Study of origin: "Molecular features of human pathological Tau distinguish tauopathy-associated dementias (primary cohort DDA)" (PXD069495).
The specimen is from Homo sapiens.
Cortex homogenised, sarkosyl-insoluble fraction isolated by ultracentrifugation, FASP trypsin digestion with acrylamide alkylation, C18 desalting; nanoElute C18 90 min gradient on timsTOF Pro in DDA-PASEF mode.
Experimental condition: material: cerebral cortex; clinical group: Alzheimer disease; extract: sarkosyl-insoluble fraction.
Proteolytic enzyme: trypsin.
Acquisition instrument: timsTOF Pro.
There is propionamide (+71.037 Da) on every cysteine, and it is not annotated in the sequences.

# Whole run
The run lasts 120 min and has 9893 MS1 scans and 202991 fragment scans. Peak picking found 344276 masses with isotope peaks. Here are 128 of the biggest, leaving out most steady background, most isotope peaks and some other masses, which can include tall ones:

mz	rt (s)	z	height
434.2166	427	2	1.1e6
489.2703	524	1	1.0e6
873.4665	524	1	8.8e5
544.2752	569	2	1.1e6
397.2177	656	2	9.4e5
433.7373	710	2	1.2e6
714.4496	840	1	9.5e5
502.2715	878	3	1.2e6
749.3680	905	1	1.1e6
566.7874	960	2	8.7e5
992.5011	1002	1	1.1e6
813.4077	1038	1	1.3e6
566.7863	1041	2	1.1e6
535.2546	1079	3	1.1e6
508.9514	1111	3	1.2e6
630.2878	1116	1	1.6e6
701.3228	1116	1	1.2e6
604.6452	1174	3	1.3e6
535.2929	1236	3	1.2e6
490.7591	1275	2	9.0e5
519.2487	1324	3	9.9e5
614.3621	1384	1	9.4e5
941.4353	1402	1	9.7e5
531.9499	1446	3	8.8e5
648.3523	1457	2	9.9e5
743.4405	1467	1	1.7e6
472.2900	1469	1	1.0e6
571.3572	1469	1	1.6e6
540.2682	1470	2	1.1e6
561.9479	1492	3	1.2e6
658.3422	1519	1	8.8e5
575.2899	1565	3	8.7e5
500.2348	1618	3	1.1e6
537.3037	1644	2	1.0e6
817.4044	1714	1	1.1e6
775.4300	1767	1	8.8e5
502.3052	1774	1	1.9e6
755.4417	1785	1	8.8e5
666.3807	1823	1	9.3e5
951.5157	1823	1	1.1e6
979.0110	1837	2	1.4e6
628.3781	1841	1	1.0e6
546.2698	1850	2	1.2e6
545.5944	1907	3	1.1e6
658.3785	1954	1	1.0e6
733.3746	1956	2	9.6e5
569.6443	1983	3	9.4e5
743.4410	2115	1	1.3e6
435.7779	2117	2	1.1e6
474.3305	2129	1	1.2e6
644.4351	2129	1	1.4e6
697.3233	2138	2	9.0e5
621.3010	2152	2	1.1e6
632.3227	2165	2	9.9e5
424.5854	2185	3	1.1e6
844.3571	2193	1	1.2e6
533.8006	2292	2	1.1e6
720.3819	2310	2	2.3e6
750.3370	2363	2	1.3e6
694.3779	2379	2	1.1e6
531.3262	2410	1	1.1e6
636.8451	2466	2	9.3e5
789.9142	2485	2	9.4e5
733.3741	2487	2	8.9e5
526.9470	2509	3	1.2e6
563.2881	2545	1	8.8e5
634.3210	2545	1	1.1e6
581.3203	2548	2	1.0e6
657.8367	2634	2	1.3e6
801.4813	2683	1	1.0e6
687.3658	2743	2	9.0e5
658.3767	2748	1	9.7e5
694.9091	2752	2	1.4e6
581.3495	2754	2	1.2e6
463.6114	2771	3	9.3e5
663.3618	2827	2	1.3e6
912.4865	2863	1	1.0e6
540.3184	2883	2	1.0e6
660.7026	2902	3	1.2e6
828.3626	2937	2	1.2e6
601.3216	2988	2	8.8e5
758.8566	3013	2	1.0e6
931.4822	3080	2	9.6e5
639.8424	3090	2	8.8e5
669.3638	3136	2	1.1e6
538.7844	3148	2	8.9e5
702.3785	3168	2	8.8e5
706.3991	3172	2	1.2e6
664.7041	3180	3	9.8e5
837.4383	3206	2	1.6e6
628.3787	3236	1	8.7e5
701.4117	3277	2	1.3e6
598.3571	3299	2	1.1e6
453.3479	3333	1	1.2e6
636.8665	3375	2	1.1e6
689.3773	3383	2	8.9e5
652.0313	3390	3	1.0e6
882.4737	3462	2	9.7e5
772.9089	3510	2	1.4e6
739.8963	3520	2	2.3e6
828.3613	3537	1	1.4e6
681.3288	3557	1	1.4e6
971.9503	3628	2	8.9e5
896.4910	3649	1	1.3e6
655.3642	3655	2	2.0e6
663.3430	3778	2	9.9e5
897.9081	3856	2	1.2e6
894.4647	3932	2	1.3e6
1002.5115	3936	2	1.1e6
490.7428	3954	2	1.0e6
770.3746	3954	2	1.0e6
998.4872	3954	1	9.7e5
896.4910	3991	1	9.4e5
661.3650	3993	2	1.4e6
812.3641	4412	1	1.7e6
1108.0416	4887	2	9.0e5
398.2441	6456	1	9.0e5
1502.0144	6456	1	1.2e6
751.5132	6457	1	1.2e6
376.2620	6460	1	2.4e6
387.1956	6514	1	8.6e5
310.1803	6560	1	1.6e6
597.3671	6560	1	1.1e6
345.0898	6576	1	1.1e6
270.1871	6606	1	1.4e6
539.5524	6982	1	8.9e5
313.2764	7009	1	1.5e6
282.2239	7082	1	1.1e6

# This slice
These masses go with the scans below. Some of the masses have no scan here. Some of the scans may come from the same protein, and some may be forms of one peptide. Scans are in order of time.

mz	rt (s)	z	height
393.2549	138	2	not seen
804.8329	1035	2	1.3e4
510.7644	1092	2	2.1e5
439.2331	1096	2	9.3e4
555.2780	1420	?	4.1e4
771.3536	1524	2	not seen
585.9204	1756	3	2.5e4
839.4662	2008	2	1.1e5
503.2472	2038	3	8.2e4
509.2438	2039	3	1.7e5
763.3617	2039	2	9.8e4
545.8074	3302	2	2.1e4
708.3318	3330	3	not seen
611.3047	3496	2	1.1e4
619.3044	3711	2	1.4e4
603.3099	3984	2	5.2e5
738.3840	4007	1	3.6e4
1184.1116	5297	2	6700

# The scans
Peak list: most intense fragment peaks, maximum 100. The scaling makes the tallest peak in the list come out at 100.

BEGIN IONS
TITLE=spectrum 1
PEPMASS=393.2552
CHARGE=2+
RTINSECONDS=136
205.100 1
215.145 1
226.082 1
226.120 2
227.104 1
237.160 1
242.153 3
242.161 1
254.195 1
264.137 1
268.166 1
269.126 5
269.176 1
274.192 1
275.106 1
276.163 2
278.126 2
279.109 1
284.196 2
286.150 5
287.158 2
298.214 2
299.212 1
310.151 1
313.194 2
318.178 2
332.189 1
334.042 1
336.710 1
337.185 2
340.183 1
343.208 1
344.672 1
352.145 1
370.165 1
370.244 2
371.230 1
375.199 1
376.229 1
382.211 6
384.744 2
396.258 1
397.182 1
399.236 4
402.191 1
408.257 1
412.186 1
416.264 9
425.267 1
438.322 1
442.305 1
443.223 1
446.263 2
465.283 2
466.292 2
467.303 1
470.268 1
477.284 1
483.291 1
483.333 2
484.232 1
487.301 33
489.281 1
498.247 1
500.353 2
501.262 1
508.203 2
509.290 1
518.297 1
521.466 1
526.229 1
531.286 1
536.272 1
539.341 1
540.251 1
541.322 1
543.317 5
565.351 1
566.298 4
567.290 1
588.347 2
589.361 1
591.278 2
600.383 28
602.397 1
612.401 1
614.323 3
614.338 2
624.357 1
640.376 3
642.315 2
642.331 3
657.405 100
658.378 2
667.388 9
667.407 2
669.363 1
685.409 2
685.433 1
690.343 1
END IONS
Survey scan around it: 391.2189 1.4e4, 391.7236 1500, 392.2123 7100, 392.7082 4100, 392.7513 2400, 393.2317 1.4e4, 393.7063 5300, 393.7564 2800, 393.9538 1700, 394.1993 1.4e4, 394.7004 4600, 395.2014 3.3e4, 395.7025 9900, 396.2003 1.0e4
Peak assignments: 416.264 is y3; 487.301 is y4; 600.383 is y5; 657.405 is y6; 299.212 is b3; 370.244 is b4; 483.333 is b5; 286.150 is y2-NH3; 399.236 is y3-NH3; 470.268 is y4-NH3; 640.376 is y6-NH3; 384.744 is parent-NH3++; 242.153 is int LQ; 298.214 is int LAL
Putative peptide: KGLALQR (95%)
Source protein: Spectrin alpha chain, non-erythrocytic 1 (SPTAN1, Q13813)

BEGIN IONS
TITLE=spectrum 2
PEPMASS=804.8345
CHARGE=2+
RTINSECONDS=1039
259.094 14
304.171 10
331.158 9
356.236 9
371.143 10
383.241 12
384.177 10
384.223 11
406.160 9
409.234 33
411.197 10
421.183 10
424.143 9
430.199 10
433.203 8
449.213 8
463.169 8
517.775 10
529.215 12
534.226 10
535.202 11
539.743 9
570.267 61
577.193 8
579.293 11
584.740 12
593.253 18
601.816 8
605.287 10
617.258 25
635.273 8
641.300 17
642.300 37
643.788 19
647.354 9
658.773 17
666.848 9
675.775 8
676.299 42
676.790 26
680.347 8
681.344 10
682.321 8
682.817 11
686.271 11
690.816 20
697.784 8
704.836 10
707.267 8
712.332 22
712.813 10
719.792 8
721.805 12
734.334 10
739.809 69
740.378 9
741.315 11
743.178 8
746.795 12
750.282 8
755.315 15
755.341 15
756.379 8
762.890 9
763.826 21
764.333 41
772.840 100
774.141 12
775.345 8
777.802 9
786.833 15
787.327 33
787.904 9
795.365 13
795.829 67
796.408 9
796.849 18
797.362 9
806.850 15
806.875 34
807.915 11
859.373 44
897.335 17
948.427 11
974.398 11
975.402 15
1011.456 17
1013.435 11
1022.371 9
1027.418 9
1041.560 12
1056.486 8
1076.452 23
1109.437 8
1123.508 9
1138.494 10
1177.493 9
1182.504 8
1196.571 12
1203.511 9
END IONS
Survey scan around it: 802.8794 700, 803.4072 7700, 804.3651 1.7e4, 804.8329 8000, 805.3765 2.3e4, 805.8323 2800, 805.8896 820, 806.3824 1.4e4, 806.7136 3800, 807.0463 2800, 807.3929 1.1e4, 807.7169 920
Peak assignments: 433.203 is y3; 570.267 is y4; 641.300 is y5; 712.332 is y6; 859.373 is y7; 430.199 is y7++; 974.398 is y8; 1203.511 is y10; 259.094 is b2; 406.160 is b3; 534.226 is b4; 635.273 is b5; 750.282 is b6; 897.335 is b7; 421.183 is y7-H2O++; 1011.456 is y9-CH4SO; 529.215 is y9-H2O++; 593.253 is y10-H2O++; 617.258 is b5-H2O; 975.402 is b9-CH4SO; 1022.371 is b9-NH3; 772.840 is parent-CH4SO++; 795.829 is parent-H2O++
Putative peptide: EEFQTDM[Oxidation]AAHEER (99%)
Source protein: Spectrin alpha chain, non-erythrocytic 1 (SPTAN1, Q13813)

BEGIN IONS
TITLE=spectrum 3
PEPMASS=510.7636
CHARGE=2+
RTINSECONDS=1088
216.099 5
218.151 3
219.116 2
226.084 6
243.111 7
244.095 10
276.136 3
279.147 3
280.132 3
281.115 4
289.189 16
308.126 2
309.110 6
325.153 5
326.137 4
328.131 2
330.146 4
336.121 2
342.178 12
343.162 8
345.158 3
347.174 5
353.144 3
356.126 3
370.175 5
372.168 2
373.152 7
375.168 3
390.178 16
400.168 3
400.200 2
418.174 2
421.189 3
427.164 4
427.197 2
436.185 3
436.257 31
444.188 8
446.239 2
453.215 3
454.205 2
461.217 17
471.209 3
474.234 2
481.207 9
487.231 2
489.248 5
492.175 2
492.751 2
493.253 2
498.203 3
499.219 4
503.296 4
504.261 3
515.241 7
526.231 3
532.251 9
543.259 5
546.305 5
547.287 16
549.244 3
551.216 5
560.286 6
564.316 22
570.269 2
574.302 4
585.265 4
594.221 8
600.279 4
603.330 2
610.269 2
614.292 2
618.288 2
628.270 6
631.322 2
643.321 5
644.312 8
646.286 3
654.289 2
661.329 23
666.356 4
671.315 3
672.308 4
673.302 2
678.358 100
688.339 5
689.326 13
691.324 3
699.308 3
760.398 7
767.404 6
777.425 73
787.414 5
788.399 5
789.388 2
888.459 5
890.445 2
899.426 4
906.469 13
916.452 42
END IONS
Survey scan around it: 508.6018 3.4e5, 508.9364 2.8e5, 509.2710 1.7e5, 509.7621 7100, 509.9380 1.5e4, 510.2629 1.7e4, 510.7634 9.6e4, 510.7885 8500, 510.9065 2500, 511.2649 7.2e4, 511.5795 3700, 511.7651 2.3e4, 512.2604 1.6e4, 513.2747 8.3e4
Peak assignments: 218.151 is y2; 289.189 is y3; 436.257 is y4; 564.316 is y5; 678.358 is y6; 777.425 is y7; 906.469 is y8; 244.095 is b2; 343.162 is b3; 585.265 is b5; 547.287 is y5-NH3; 661.329 is y6-NH3; 760.398 is y7-NH3; 888.459 is y8-H2O; 226.084 is b2-H2O; 325.153 is b3-H2O; 326.137 is b3-NH3; 216.099 is a2; 243.111 is int NQ; 276.136 is int QF; 342.178 is int VNQ; 347.174 is int QFA; 390.178 is int NQF; 461.217 is int NQFA; 489.248 is int VNQF
Putative peptide: NEVNQFAAK (99%)
Source protein: Spectrin alpha chain, non-erythrocytic 1 (SPTAN1, Q13813)

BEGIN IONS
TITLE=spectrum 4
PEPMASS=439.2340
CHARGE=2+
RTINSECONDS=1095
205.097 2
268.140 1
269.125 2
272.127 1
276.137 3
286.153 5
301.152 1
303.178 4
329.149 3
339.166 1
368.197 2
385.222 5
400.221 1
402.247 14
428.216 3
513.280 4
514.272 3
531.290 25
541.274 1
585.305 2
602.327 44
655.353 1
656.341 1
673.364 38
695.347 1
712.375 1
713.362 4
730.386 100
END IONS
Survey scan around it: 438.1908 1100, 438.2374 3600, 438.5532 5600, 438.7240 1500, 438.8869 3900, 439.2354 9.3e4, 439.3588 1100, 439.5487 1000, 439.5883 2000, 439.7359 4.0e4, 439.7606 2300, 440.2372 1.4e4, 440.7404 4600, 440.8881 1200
Peak assignments: 303.178 is y2; 402.247 is y3; 531.290 is y4; 602.327 is y5; 673.364 is y6; 730.386 is y7; 205.097 is b2; 276.137 is b3; 286.153 is y2-NH3; 385.222 is y3-NH3; 513.280 is y4-H2O; 585.305 is y5-NH3; 655.353 is y6-H2O; 656.341 is y6-NH3; 712.375 is y7-H2O; 713.362 is y7-NH3; 272.127 is int AAE; 329.149 is int GAAE; 428.216 is int AEVQ
Putative peptide: FGAAEVQR (99%)
Source protein: Spectrin alpha chain, non-erythrocytic 1 (SPTAN1, Q13813)

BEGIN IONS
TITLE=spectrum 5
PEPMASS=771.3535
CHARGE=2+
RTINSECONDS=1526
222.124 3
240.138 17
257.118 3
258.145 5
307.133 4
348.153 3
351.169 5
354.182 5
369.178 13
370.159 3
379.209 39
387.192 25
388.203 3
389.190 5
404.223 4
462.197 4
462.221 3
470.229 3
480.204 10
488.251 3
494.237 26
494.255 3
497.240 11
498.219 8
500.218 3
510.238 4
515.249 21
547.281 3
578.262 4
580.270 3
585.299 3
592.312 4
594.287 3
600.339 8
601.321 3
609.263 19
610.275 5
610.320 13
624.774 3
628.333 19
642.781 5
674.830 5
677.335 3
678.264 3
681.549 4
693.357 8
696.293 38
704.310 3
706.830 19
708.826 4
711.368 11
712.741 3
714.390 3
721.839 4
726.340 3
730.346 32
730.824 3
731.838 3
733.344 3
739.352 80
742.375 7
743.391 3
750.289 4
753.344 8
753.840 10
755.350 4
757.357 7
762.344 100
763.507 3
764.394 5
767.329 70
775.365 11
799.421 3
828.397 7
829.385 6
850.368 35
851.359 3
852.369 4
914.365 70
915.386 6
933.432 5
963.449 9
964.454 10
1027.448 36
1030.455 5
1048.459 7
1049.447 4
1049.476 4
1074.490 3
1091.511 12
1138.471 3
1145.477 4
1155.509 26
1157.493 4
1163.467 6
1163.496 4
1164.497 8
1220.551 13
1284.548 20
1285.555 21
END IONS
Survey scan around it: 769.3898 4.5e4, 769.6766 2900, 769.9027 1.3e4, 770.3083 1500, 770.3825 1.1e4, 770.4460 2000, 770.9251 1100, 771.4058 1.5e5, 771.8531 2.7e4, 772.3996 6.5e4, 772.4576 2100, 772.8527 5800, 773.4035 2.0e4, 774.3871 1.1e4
Peak assignments: 379.209 is y3; 494.237 is y4; 609.263 is y5; 696.293 is y6; 767.329 is y7; 914.365 is y8; 1027.448 is y9; 1155.509 is y10; 578.262 is y10++; 1284.548 is y11; 642.781 is y11++; 706.830 is y12++; 258.145 is b2; 387.192 is b3; 515.249 is b4; 628.333 is b5; 775.365 is b6; 933.432 is b8; 1048.459 is b9; 1163.496 is b10; 850.368 is y8-CH4SO; 963.449 is y9-CH4SO; 1091.511 is y10-CH4SO; 1138.471 is y10-NH3; 1220.551 is y11-CH4SO; 674.830 is y12-CH4SO++; 240.138 is b2-H2O; 369.178 is b3-H2O; 370.159 is b3-NH3; 497.240 is b4-H2O; 498.219 is b4-NH3; 610.320 is b5-H2O; 711.368 is b6-CH4SO; 757.357 is b6-H2O; 828.397 is b7-H2O; 829.385 is b7-NH3; 1030.455 is b9-H2O; 1145.477 is b10-H2O; 600.339 is a5; 739.352 is parent-CH4SO++; 762.344 is parent-H2O++; 964.454 is y9-CH4SO 13C; 1285.555 is y11 13C
Putative peptide: EKEQLM[Oxidation]ASDDFGR (99%)
Source protein: Spectrin alpha chain, non-erythrocytic 1 (SPTAN1, Q13813)

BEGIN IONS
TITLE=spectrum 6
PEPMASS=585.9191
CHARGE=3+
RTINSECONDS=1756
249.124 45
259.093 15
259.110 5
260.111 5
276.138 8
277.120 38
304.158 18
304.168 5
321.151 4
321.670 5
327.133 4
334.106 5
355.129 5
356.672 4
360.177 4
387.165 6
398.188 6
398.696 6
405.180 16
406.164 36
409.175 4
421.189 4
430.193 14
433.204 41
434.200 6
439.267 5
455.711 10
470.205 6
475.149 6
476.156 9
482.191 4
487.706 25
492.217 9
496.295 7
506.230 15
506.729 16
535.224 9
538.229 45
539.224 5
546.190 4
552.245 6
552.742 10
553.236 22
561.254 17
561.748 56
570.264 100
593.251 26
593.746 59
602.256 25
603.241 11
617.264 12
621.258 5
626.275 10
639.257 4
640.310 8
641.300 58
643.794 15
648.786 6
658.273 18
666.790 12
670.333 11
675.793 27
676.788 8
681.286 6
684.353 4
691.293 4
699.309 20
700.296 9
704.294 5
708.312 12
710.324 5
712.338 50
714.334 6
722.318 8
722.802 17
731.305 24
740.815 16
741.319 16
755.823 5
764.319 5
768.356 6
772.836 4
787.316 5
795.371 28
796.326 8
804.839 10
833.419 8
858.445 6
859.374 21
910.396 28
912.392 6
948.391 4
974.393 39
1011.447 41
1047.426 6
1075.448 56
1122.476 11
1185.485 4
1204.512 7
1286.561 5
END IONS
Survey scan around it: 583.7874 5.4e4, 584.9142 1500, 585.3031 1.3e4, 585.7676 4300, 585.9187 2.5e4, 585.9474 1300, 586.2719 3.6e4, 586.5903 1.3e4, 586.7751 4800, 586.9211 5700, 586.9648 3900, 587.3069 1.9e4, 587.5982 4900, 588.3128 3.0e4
Against scan 2, this peptide measures about 147.08 Da heavier. Recurring here: scan 2's y3, y4, y5, y6, y7, y7++ and y8. Shifted by that mass: scan 2's b3 to 553.236 (b4 here).
Peak assignments: 304.158 is y2; 433.204 is y3; 570.264 is y4; 641.300 is y5; 321.151 is y5++; 712.338 is y6; 356.672 is y6++; 859.374 is y7; 430.193 is y7++; 974.393 is y8; 487.706 is y8++; 1075.448 is y9; 538.229 is y9++; 602.256 is y10++; 675.793 is y11++; 804.839 is y13++; 277.120 is b2; 406.164 is b3; 553.236 is b4; 681.286 is b5; 552.245 is y4-H2O; 795.371 is y7-CH4SO; 398.188 is y7-CH4SO++; 421.189 is y7-H2O++; 1011.447 is y9-CH4SO; 506.230 is y9-CH4SO++; 1185.485 is y10-H2O; 593.251 is y10-H2O++; 593.746 is y10-NH3++; 643.794 is y11-CH4SO++; 666.790 is y11-H2O++; 731.305 is y12-H2O++; 772.836 is y13-CH4SO++; 796.326 is y13-NH3++; 259.110 is b2-H2O; 535.224 is b4-H2O; 764.319 is b6-H2O; 1122.476 is b10-CH4SO; 249.124 is a2; 259.093 is int EE; 334.106 is int DM[Oxidation]A; 387.165 is int EFQ-H2O; 405.180 is int EFQ; 506.729 is y9-CH4SO++ 13C
Putative peptide: FEEFQTDM[Oxidation]AAHEER (99%)
Source protein: Spectrin alpha chain, non-erythrocytic 1 (SPTAN1, Q13813)

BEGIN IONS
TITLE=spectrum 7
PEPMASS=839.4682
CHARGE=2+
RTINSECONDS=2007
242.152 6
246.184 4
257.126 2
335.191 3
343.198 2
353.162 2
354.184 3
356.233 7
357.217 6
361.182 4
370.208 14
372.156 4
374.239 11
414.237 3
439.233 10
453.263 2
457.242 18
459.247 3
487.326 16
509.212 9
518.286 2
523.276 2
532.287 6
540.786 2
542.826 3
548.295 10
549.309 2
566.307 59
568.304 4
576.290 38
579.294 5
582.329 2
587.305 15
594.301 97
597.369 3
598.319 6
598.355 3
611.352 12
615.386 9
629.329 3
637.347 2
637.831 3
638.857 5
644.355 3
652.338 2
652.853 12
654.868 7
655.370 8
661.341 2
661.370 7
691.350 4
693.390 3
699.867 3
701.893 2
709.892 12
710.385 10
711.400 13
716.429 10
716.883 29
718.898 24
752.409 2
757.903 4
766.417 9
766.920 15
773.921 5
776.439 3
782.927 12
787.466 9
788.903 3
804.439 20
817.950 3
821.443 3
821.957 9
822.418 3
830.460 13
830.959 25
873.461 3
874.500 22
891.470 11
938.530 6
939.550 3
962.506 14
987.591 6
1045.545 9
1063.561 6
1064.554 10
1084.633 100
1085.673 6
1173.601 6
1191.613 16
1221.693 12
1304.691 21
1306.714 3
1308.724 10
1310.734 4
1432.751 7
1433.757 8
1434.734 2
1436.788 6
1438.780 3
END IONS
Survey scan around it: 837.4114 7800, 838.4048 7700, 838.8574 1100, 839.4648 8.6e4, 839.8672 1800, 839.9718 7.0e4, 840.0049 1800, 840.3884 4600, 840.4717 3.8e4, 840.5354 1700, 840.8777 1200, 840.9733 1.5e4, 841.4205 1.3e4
Peak assignments: 246.184 is y2; 374.239 is y3; 487.326 is y4; 615.386 is y5; 716.429 is y6; 787.466 is y7; 874.500 is y8; 987.591 is y9; 1084.633 is y10; 542.826 is y10++; 1221.693 is y11; 611.352 is y11++; 1308.724 is y12; 654.868 is y12++; 1436.788 is y13; 718.898 is y13++; 782.927 is y14++; 242.152 is b2; 370.208 is b3; 457.242 is b4; 594.301 is b5; 691.350 is b6; 804.439 is b7; 891.470 is b8; 962.506 is b9; 1063.561 is b10; 532.287 is b10++; 1191.613 is b11; 1304.691 is b12; 652.853 is b12++; 1432.751 is b13; 716.883 is b13++; 766.417 is b14++; 357.217 is y3-NH3; 598.355 is y5-NH3; 709.892 is y13-H2O++; 710.385 is y13-NH3++; 773.921 is y14-H2O++; 439.233 is b4-H2O; 576.290 is b5-H2O; 873.461 is b8-H2O; 1045.545 is b10-H2O; 523.276 is b10-H2O++; 1173.601 is b11-H2O; 587.305 is b11-H2O++; 757.903 is b14-NH3++; 566.307 is a5; 776.439 is a7; 830.460 is parent-H2O++; 830.959 is parent-NH3++; 257.126 is int QQ; 343.198 is int TQI; 414.237 is int ATQI; 598.319 is int PLSATQ; 655.370 is y12++ 13C; 766.920 is b14++ 13C; 1433.757 is b13 13C
Putative peptide: LQQSHPLSATQIQVK (99%)
Source protein: Spectrin alpha chain, non-erythrocytic 1 (SPTAN1, Q13813)

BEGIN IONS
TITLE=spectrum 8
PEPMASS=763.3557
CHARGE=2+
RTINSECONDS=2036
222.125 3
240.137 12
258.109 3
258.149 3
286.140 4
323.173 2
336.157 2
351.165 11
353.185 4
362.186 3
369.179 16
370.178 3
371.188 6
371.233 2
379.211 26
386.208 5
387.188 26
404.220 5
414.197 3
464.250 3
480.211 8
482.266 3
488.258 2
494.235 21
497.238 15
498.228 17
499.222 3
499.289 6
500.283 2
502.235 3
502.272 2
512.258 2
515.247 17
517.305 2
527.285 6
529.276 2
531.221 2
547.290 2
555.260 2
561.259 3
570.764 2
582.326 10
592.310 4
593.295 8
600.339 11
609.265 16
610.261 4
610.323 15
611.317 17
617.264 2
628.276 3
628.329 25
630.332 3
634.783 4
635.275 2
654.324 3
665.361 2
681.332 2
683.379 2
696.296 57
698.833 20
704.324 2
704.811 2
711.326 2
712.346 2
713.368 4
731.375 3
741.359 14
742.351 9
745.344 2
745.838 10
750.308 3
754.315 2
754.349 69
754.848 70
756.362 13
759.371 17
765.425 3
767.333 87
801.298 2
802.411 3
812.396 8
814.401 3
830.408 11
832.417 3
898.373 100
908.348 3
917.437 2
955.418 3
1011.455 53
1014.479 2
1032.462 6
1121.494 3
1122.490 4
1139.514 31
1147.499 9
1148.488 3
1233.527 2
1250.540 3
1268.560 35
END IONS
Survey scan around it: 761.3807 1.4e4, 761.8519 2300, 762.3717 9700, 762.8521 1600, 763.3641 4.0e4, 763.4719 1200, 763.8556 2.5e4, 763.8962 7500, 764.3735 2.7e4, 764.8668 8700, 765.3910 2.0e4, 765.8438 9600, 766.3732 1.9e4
Relative to scan 5, the neutral mass is about 16.00 Da lighter. Recurring here: that scan's b3, b4, b5, y3, y4, y5, y6 and y7. Moved by the same mass: scan 5's b6 to 759.371, b8 to 917.437, b9 to 1032.462, b10 to 1147.499, y8 to 898.373.
Peak assignments: 379.211 is y3; 494.235 is y4; 609.265 is y5; 696.296 is y6; 767.333 is y7; 898.373 is y8; 1011.455 is y9; 1139.514 is y10; 1268.560 is y11; 634.783 is y11++; 698.833 is y12++; 258.149 is b2; 387.188 is b3; 515.247 is b4; 628.329 is b5; 759.371 is b6; 830.408 is b7; 917.437 is b8; 1032.462 is b9; 1147.499 is b10; 362.186 is y3-NH3; 750.308 is y7-NH3; 1121.494 is y10-H2O; 1122.490 is y10-NH3; 561.259 is y10-H2O++; 1250.540 is y11-H2O; 240.137 is b2-H2O; 369.179 is b3-H2O; 497.238 is b4-H2O; 498.228 is b4-NH3; 610.323 is b5-H2O; 741.359 is b6-H2O; 742.351 is b6-NH3; 371.188 is b6-H2O++; 812.396 is b7-H2O; 600.339 is a5; 731.375 is a6; 802.411 is a7; 754.349 is parent-H2O++; 754.848 is parent-NH3++; 258.109 is int EQ; 499.289 is int KEQL; 502.235 is int EQLM
Putative peptide: EKEQLMASDDFGR (99%)
Source protein: Spectrin alpha chain, non-erythrocytic 1 (SPTAN1, Q13813)

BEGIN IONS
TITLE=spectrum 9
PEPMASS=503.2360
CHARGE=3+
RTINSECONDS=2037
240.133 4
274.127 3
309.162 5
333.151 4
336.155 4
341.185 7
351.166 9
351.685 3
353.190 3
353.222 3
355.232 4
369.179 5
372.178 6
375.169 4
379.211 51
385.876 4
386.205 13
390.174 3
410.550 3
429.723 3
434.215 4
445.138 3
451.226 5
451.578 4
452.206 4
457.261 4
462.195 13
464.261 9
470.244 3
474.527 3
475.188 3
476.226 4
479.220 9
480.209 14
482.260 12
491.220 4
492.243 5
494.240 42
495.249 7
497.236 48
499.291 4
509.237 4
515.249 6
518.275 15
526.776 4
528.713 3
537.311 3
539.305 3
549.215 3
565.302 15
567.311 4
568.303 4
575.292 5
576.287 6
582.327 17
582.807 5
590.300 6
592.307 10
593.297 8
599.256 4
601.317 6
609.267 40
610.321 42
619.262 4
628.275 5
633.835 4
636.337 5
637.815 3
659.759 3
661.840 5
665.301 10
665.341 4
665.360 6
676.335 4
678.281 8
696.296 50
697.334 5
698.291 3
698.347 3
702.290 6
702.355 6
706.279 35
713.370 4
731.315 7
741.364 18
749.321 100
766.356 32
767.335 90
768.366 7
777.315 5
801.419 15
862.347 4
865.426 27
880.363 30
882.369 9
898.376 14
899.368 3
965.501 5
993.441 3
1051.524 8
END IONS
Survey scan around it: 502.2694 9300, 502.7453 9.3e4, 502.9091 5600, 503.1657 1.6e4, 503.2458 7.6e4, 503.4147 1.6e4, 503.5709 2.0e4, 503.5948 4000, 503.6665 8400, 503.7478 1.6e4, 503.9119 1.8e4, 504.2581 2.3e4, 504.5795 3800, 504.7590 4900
Peak assignments: none made
Putative peptide: no peptide assigned

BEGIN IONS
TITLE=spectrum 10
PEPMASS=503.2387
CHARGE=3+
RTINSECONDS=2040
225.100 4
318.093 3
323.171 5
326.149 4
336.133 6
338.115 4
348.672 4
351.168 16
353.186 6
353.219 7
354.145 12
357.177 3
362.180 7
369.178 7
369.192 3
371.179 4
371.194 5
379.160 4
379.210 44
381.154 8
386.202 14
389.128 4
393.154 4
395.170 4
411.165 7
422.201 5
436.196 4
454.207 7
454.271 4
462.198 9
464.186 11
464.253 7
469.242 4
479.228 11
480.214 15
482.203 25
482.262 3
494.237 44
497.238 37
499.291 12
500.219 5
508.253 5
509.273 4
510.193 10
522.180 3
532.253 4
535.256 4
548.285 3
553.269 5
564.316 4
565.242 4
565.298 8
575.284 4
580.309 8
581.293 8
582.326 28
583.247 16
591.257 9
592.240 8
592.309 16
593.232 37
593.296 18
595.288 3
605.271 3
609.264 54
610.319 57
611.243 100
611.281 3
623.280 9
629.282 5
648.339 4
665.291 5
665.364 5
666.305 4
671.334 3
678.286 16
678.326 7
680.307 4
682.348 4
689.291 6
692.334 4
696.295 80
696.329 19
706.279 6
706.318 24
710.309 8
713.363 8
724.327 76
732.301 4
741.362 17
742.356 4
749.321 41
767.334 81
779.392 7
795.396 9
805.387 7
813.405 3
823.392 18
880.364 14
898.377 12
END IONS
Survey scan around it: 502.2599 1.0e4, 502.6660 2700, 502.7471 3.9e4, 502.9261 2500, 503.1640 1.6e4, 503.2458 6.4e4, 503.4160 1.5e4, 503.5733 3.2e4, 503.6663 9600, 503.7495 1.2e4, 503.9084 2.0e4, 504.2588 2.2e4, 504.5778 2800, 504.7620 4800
Against scan 8, the neutral mass is about 18.00 Da lighter. Recurring here: that scan's y3, y4, y5, y6, y7 and y8. Moved by the same mass: scan 8's b3 to 369.178, b4 to 497.238, b5 to 610.319, b6 to 741.362.
Peak assignments: 379.210 is y3; 494.237 is y4; 609.264 is y5; 696.295 is y6; 767.334 is y7; 898.377 is y8; 369.178 is b3; 497.238 is b4; 610.319 is b5; 741.362 is b6; 565.242 is b10++; 362.180 is y3-NH3; 591.257 is y5-H2O; 592.240 is y5-NH3; 678.286 is y6-H2O; 749.321 is y7-H2O; 880.364 is y8-H2O; 351.168 is b3-H2O; 479.228 is b4-H2O; 480.214 is b4-NH3; 592.309 is b5-H2O; 593.296 is b5-NH3; 469.242 is a4; 582.326 is a5; 713.363 is a6; 318.093 is int SDD; 353.186 is int EQL-H2O; 371.194 is int EQL; 386.202 is int KEQ; 499.291 is int KEQL
Putative peptide: [Glu->pyro-Glu]-EKEQLMASDDFGR (70%)
Source protein: Spectrin alpha chain, non-erythrocytic 1 (SPTAN1, Q13813), if the peptide is right

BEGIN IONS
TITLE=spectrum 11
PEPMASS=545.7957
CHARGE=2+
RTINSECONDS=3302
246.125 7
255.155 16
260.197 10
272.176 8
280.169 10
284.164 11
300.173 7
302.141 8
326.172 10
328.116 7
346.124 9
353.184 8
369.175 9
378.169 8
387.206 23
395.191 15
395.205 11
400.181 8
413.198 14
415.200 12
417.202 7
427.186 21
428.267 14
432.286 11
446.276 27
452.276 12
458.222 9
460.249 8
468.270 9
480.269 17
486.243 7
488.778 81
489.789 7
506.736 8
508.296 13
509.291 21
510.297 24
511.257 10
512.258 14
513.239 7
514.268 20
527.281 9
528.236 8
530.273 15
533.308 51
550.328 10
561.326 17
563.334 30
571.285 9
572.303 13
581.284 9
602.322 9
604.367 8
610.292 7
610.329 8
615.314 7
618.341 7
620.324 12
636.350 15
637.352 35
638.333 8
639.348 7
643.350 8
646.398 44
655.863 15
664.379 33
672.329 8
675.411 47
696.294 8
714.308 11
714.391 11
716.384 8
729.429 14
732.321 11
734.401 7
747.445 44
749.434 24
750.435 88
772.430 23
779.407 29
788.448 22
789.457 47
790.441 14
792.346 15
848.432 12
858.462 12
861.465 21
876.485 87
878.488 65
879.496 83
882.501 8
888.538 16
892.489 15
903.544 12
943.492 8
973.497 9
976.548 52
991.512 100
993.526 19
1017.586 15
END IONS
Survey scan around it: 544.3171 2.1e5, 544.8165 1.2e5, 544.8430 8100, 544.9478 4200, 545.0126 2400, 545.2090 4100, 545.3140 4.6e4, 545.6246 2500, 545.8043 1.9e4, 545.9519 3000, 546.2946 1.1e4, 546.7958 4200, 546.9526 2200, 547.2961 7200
Peak assignments: 260.197 is y2; 446.276 is y3; 533.308 is y4; 646.398 is y5; 747.445 is y6; 876.485 is y7; 991.512 is y8; 428.267 is y3-H2O; 729.429 is y6-H2O; 858.462 is y7-H2O; 973.497 is y8-H2O; 427.186 is b4-H2O; 328.116 is int DET-H2O; 346.124 is int DET; 387.206 is int ISW
Putative peptide: VDETISWIK (99%)
Source protein: Spectrin alpha chain, non-erythrocytic 1 (SPTAN1, Q13813)

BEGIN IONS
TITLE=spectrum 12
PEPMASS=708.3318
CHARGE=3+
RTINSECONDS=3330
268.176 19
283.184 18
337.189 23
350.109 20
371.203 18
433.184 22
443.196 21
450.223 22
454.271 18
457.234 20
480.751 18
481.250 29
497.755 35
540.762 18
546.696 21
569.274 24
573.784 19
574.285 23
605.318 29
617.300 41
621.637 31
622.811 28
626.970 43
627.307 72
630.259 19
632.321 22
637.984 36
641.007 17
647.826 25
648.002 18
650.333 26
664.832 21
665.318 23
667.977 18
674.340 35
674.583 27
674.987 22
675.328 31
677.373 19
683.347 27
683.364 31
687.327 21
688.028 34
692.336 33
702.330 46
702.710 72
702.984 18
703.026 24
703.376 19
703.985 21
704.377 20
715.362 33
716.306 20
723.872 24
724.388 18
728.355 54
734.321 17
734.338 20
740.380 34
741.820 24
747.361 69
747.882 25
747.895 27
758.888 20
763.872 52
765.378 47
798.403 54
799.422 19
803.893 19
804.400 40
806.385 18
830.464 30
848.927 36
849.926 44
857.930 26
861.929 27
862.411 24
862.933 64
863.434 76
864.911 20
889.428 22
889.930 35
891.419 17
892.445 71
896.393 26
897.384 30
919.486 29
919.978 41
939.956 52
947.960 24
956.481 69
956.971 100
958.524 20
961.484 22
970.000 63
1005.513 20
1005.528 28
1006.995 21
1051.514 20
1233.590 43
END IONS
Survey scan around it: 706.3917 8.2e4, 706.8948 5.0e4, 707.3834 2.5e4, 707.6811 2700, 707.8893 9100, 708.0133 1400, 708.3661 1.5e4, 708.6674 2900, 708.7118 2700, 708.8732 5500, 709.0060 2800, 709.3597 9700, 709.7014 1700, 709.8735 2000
Peak assignments: 605.318 is y5; 480.751 is y8++; 573.784 is y10++; 1233.590 is y11; 617.300 is y11++; 747.361 is y13++; 803.893 is y14++; 889.428 is y16++; 939.956 is y17++; 626.970 is y17+++; 664.832 is y12-H2O++; 665.318 is y12-NH3++; 715.362 is y13-CH4SO++; 702.330 is parent-H2O+++; 574.285 is y10++ 13C; 627.307 is y17+++ 13C; 889.930 is y16++ 13C
Putative peptide: DETGNLM[Oxidation]ISEGHFASETIR (75%)
Source protein: Spectrin alpha chain, non-erythrocytic 1 (SPTAN1, Q13813), if the peptide is right

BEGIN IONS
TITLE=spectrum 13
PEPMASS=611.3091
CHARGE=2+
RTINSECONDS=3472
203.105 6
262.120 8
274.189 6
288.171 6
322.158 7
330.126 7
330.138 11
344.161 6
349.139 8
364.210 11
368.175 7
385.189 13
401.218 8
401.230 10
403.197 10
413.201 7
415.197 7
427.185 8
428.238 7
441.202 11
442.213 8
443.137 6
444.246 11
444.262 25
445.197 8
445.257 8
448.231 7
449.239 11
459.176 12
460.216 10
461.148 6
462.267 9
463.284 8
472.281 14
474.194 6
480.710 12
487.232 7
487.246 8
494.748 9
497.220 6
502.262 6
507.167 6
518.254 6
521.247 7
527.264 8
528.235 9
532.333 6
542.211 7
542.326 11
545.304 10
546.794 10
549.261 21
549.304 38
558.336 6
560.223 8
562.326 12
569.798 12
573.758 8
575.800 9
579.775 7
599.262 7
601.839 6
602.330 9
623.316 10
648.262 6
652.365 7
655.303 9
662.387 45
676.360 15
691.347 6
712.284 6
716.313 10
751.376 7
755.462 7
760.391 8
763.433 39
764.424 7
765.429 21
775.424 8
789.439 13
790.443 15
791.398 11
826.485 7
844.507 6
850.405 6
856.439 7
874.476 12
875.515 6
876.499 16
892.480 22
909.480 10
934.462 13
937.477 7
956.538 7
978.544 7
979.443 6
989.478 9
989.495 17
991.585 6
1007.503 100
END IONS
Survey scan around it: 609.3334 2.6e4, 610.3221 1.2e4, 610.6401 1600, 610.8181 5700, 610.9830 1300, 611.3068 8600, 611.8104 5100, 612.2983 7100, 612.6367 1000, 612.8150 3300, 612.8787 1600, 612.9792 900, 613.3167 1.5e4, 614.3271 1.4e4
Peak assignments: 462.267 is y3; 549.304 is y4; 662.387 is y5; 763.433 is y6; 892.480 is y7; 1007.503 is y8; 330.126 is b3; 459.176 is b4; 560.223 is b5; 444.262 is y3-H2O; 874.476 is y7-H2O; 989.495 is y8-H2O; 542.211 is b5-H2O; 655.303 is b6-H2O; 385.189 is int ISW[Oxidation]-H2O; 403.197 is int ISW[Oxidation]
Putative peptide: DVDETISW[Oxidation]IK (75%)
Source protein: Spectrin alpha chain, non-erythrocytic 1 (SPTAN1, Q13813), if the peptide is right

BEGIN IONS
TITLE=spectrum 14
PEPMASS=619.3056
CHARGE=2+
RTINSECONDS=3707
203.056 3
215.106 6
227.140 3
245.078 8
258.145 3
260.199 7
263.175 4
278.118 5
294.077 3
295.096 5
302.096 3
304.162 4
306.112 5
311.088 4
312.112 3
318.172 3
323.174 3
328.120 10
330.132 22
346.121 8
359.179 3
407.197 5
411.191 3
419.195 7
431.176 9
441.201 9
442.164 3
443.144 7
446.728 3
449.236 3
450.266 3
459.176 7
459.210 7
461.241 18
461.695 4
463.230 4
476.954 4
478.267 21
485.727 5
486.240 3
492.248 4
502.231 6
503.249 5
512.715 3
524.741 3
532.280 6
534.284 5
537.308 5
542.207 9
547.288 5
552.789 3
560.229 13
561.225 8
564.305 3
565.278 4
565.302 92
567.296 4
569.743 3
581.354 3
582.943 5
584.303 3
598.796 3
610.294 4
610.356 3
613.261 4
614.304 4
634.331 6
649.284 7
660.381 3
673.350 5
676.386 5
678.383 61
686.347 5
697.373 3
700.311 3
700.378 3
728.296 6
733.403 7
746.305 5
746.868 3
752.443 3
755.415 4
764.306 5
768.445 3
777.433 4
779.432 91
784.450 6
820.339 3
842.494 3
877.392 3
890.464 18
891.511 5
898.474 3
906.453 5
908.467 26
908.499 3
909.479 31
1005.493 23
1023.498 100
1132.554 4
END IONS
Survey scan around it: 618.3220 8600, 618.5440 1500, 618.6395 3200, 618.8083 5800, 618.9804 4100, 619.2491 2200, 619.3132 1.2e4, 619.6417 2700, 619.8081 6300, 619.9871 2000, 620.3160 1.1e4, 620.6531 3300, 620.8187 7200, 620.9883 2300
Peak assignments: 260.199 is y2; 478.267 is y3; 565.302 is y4; 678.383 is y5; 779.432 is y6; 908.467 is y7; 1023.498 is y8; 215.106 is b2; 330.132 is b3; 459.176 is b4; 560.229 is b5; 461.241 is y3-NH3; 547.288 is y4-H2O; 660.381 is y5-H2O; 890.464 is y7-H2O; 1005.493 is y8-H2O; 503.249 is y8-H2O++; 552.789 is y9-H2O++; 542.207 is b5-H2O; 610.294 is parent-H2O++; 245.078 is int DE; 278.118 is int SW[Dioxidation]-CO; 306.112 is int SW[Dioxidation]; 419.195 is int ISW[Dioxidation]; 459.210 is int DETI; 532.280 is int ISW[Dioxidation]I
Putative peptide: DVDETISW[Dioxidation]IK (90%)
Source protein: Spectrin alpha chain, non-erythrocytic 1 (SPTAN1, Q13813)

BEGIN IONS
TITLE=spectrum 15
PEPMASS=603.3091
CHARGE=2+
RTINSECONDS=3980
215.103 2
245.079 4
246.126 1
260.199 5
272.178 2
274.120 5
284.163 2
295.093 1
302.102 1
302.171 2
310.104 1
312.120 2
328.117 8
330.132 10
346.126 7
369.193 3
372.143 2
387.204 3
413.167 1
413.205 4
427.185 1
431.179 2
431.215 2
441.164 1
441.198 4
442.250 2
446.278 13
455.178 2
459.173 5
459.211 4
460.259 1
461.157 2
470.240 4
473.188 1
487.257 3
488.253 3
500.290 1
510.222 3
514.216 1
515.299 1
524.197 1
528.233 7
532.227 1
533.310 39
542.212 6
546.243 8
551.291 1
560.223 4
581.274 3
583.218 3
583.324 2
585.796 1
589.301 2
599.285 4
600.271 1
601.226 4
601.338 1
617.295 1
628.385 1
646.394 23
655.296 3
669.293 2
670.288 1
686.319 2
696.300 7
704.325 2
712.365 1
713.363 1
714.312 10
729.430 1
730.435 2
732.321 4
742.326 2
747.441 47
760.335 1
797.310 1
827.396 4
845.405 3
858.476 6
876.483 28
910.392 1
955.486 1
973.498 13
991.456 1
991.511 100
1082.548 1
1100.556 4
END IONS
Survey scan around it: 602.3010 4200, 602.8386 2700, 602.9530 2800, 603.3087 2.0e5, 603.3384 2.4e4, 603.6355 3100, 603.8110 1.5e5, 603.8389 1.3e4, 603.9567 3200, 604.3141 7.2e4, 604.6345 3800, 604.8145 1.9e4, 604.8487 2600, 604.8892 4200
Against scan 14, this peptide measures about 31.99 Da lighter. Recurring here: that scan's b2, b3, b4, b5 and y2. Shifted by that mass: scan 14's y3 to 446.278, y4 to 533.310, y5 to 646.394, y6 to 747.441, y7 to 876.483.
Peak assignments: 260.199 is y2; 446.278 is y3; 533.310 is y4; 646.394 is y5; 747.441 is y6; 876.483 is y7; 991.511 is y8; 215.103 is b2; 330.132 is b3; 459.173 is b4; 560.223 is b5; 760.335 is b7; 515.299 is y4-H2O; 628.385 is y5-H2O; 729.430 is y6-H2O; 858.476 is y7-H2O; 973.498 is y8-H2O; 487.257 is y8-H2O++; 312.120 is b3-H2O; 441.164 is b4-H2O; 542.212 is b5-H2O; 655.296 is b6-H2O; 742.326 is b7-H2O; 431.179 is a4; 532.227 is a5; 245.079 is int DE; 246.126 is int SW-CO; 274.120 is int SW; 284.163 is int TIS-H2O; 302.171 is int TIS; 328.117 is int DET-H2O; 346.126 is int DET; 369.193 is int ISW-H2O; 387.204 is int ISW; 431.215 is int ETIS; 459.211 is int DETI; 488.253 is int TISW; 500.290 is int ISWI
Putative peptide: DVDETISWIK (99%)
Source protein: Spectrin alpha chain, non-erythrocytic 1 (SPTAN1, Q13813)

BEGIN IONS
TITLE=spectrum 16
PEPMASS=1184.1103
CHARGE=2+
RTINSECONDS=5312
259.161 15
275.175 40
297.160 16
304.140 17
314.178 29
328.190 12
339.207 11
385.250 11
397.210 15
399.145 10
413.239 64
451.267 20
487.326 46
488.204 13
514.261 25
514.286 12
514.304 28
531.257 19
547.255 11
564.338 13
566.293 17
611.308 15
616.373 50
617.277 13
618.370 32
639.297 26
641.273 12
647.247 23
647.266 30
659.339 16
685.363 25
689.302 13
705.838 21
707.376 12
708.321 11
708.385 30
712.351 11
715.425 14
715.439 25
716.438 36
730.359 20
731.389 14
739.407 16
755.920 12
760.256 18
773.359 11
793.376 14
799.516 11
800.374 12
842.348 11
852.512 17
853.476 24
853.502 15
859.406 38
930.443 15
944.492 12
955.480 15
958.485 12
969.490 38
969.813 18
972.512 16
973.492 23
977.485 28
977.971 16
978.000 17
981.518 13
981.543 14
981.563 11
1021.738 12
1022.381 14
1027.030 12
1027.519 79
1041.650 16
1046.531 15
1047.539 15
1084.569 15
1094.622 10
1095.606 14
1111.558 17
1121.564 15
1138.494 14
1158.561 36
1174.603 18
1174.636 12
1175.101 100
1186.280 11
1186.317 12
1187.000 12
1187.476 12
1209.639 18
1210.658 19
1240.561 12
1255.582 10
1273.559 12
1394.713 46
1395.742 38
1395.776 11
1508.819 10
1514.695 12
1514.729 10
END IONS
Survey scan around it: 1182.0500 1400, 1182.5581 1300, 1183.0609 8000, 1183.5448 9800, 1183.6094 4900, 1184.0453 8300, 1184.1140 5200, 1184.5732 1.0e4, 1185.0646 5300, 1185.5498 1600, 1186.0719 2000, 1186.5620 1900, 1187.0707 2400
Peak assignments: 275.175 is y2; 487.326 is y4; 616.373 is y5; 715.439 is y6; 981.543 is y8; 1094.622 is y9; 1209.639 is y10; 1394.713 is y12; 977.485 is y17++; 1027.030 is y18++; 413.239 is b4; 514.286 is b5; 730.359 is b7; 859.406 is b8; 1514.729 is b14; 1046.531 is b19++; 712.351 is b7-H2O; 1255.582 is b12-NH3; 1174.603 is parent-H2O++; 1175.101 is parent-NH3++; 328.190 is int VEV; 716.438 is y6 13C
Putative peptide: EAIVTSEELGQDLEHVEVLQK via the M+1 peak (90%)
Source protein: Spectrin alpha chain, non-erythrocytic 1 (SPTAN1, Q13813)

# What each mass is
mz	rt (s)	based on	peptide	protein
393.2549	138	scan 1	KGLALQR	SPTAN1
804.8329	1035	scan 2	EEFQTDM[Oxidation]AAHEER	SPTAN1
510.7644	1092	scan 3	NEVNQFAAK	SPTAN1
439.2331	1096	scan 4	FGAAEVQR	SPTAN1
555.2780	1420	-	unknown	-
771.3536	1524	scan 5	EKEQLM[Oxidation]ASDDFGR	SPTAN1
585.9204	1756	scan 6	FEEFQTDM[Oxidation]AAHEER	SPTAN1
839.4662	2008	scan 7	LQQSHPLSATQIQVK	SPTAN1
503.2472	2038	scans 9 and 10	[Glu->pyro-Glu]-EKEQLMASDDFGR (uncertain)	SPTAN1, if the peptide is right
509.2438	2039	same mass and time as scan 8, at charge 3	EKEQLMASDDFGR	SPTAN1
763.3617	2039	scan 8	EKEQLMASDDFGR	SPTAN1
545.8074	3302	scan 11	VDETISWIK	SPTAN1
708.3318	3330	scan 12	DETGNLM[Oxidation]ISEGHFASETIR (uncertain)	SPTAN1, if the peptide is right
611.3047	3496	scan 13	DVDETISW[Oxidation]IK (uncertain)	SPTAN1, if the peptide is right
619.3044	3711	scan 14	DVDETISW[Dioxidation]IK	SPTAN1
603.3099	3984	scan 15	DVDETISWIK	SPTAN1
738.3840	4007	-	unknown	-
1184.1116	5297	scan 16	EAIVTSEELGQDLEHVEVLQK via the M+1 peak	SPTAN1

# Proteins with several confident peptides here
- Scans 1, 2, 3, 4, 5, 6, 7, 8, 11, 14, 15 and 16: 10 peptides of Spectrin alpha chain, non-erythrocytic 1 (SPTAN1, Q13813). These scans cover residues 169-189, 191-204, 206-214, 241-247, 252-259, 263-285 and 321-335 of its 2472 residues. Scans 10, 12 and 13 may belong here too.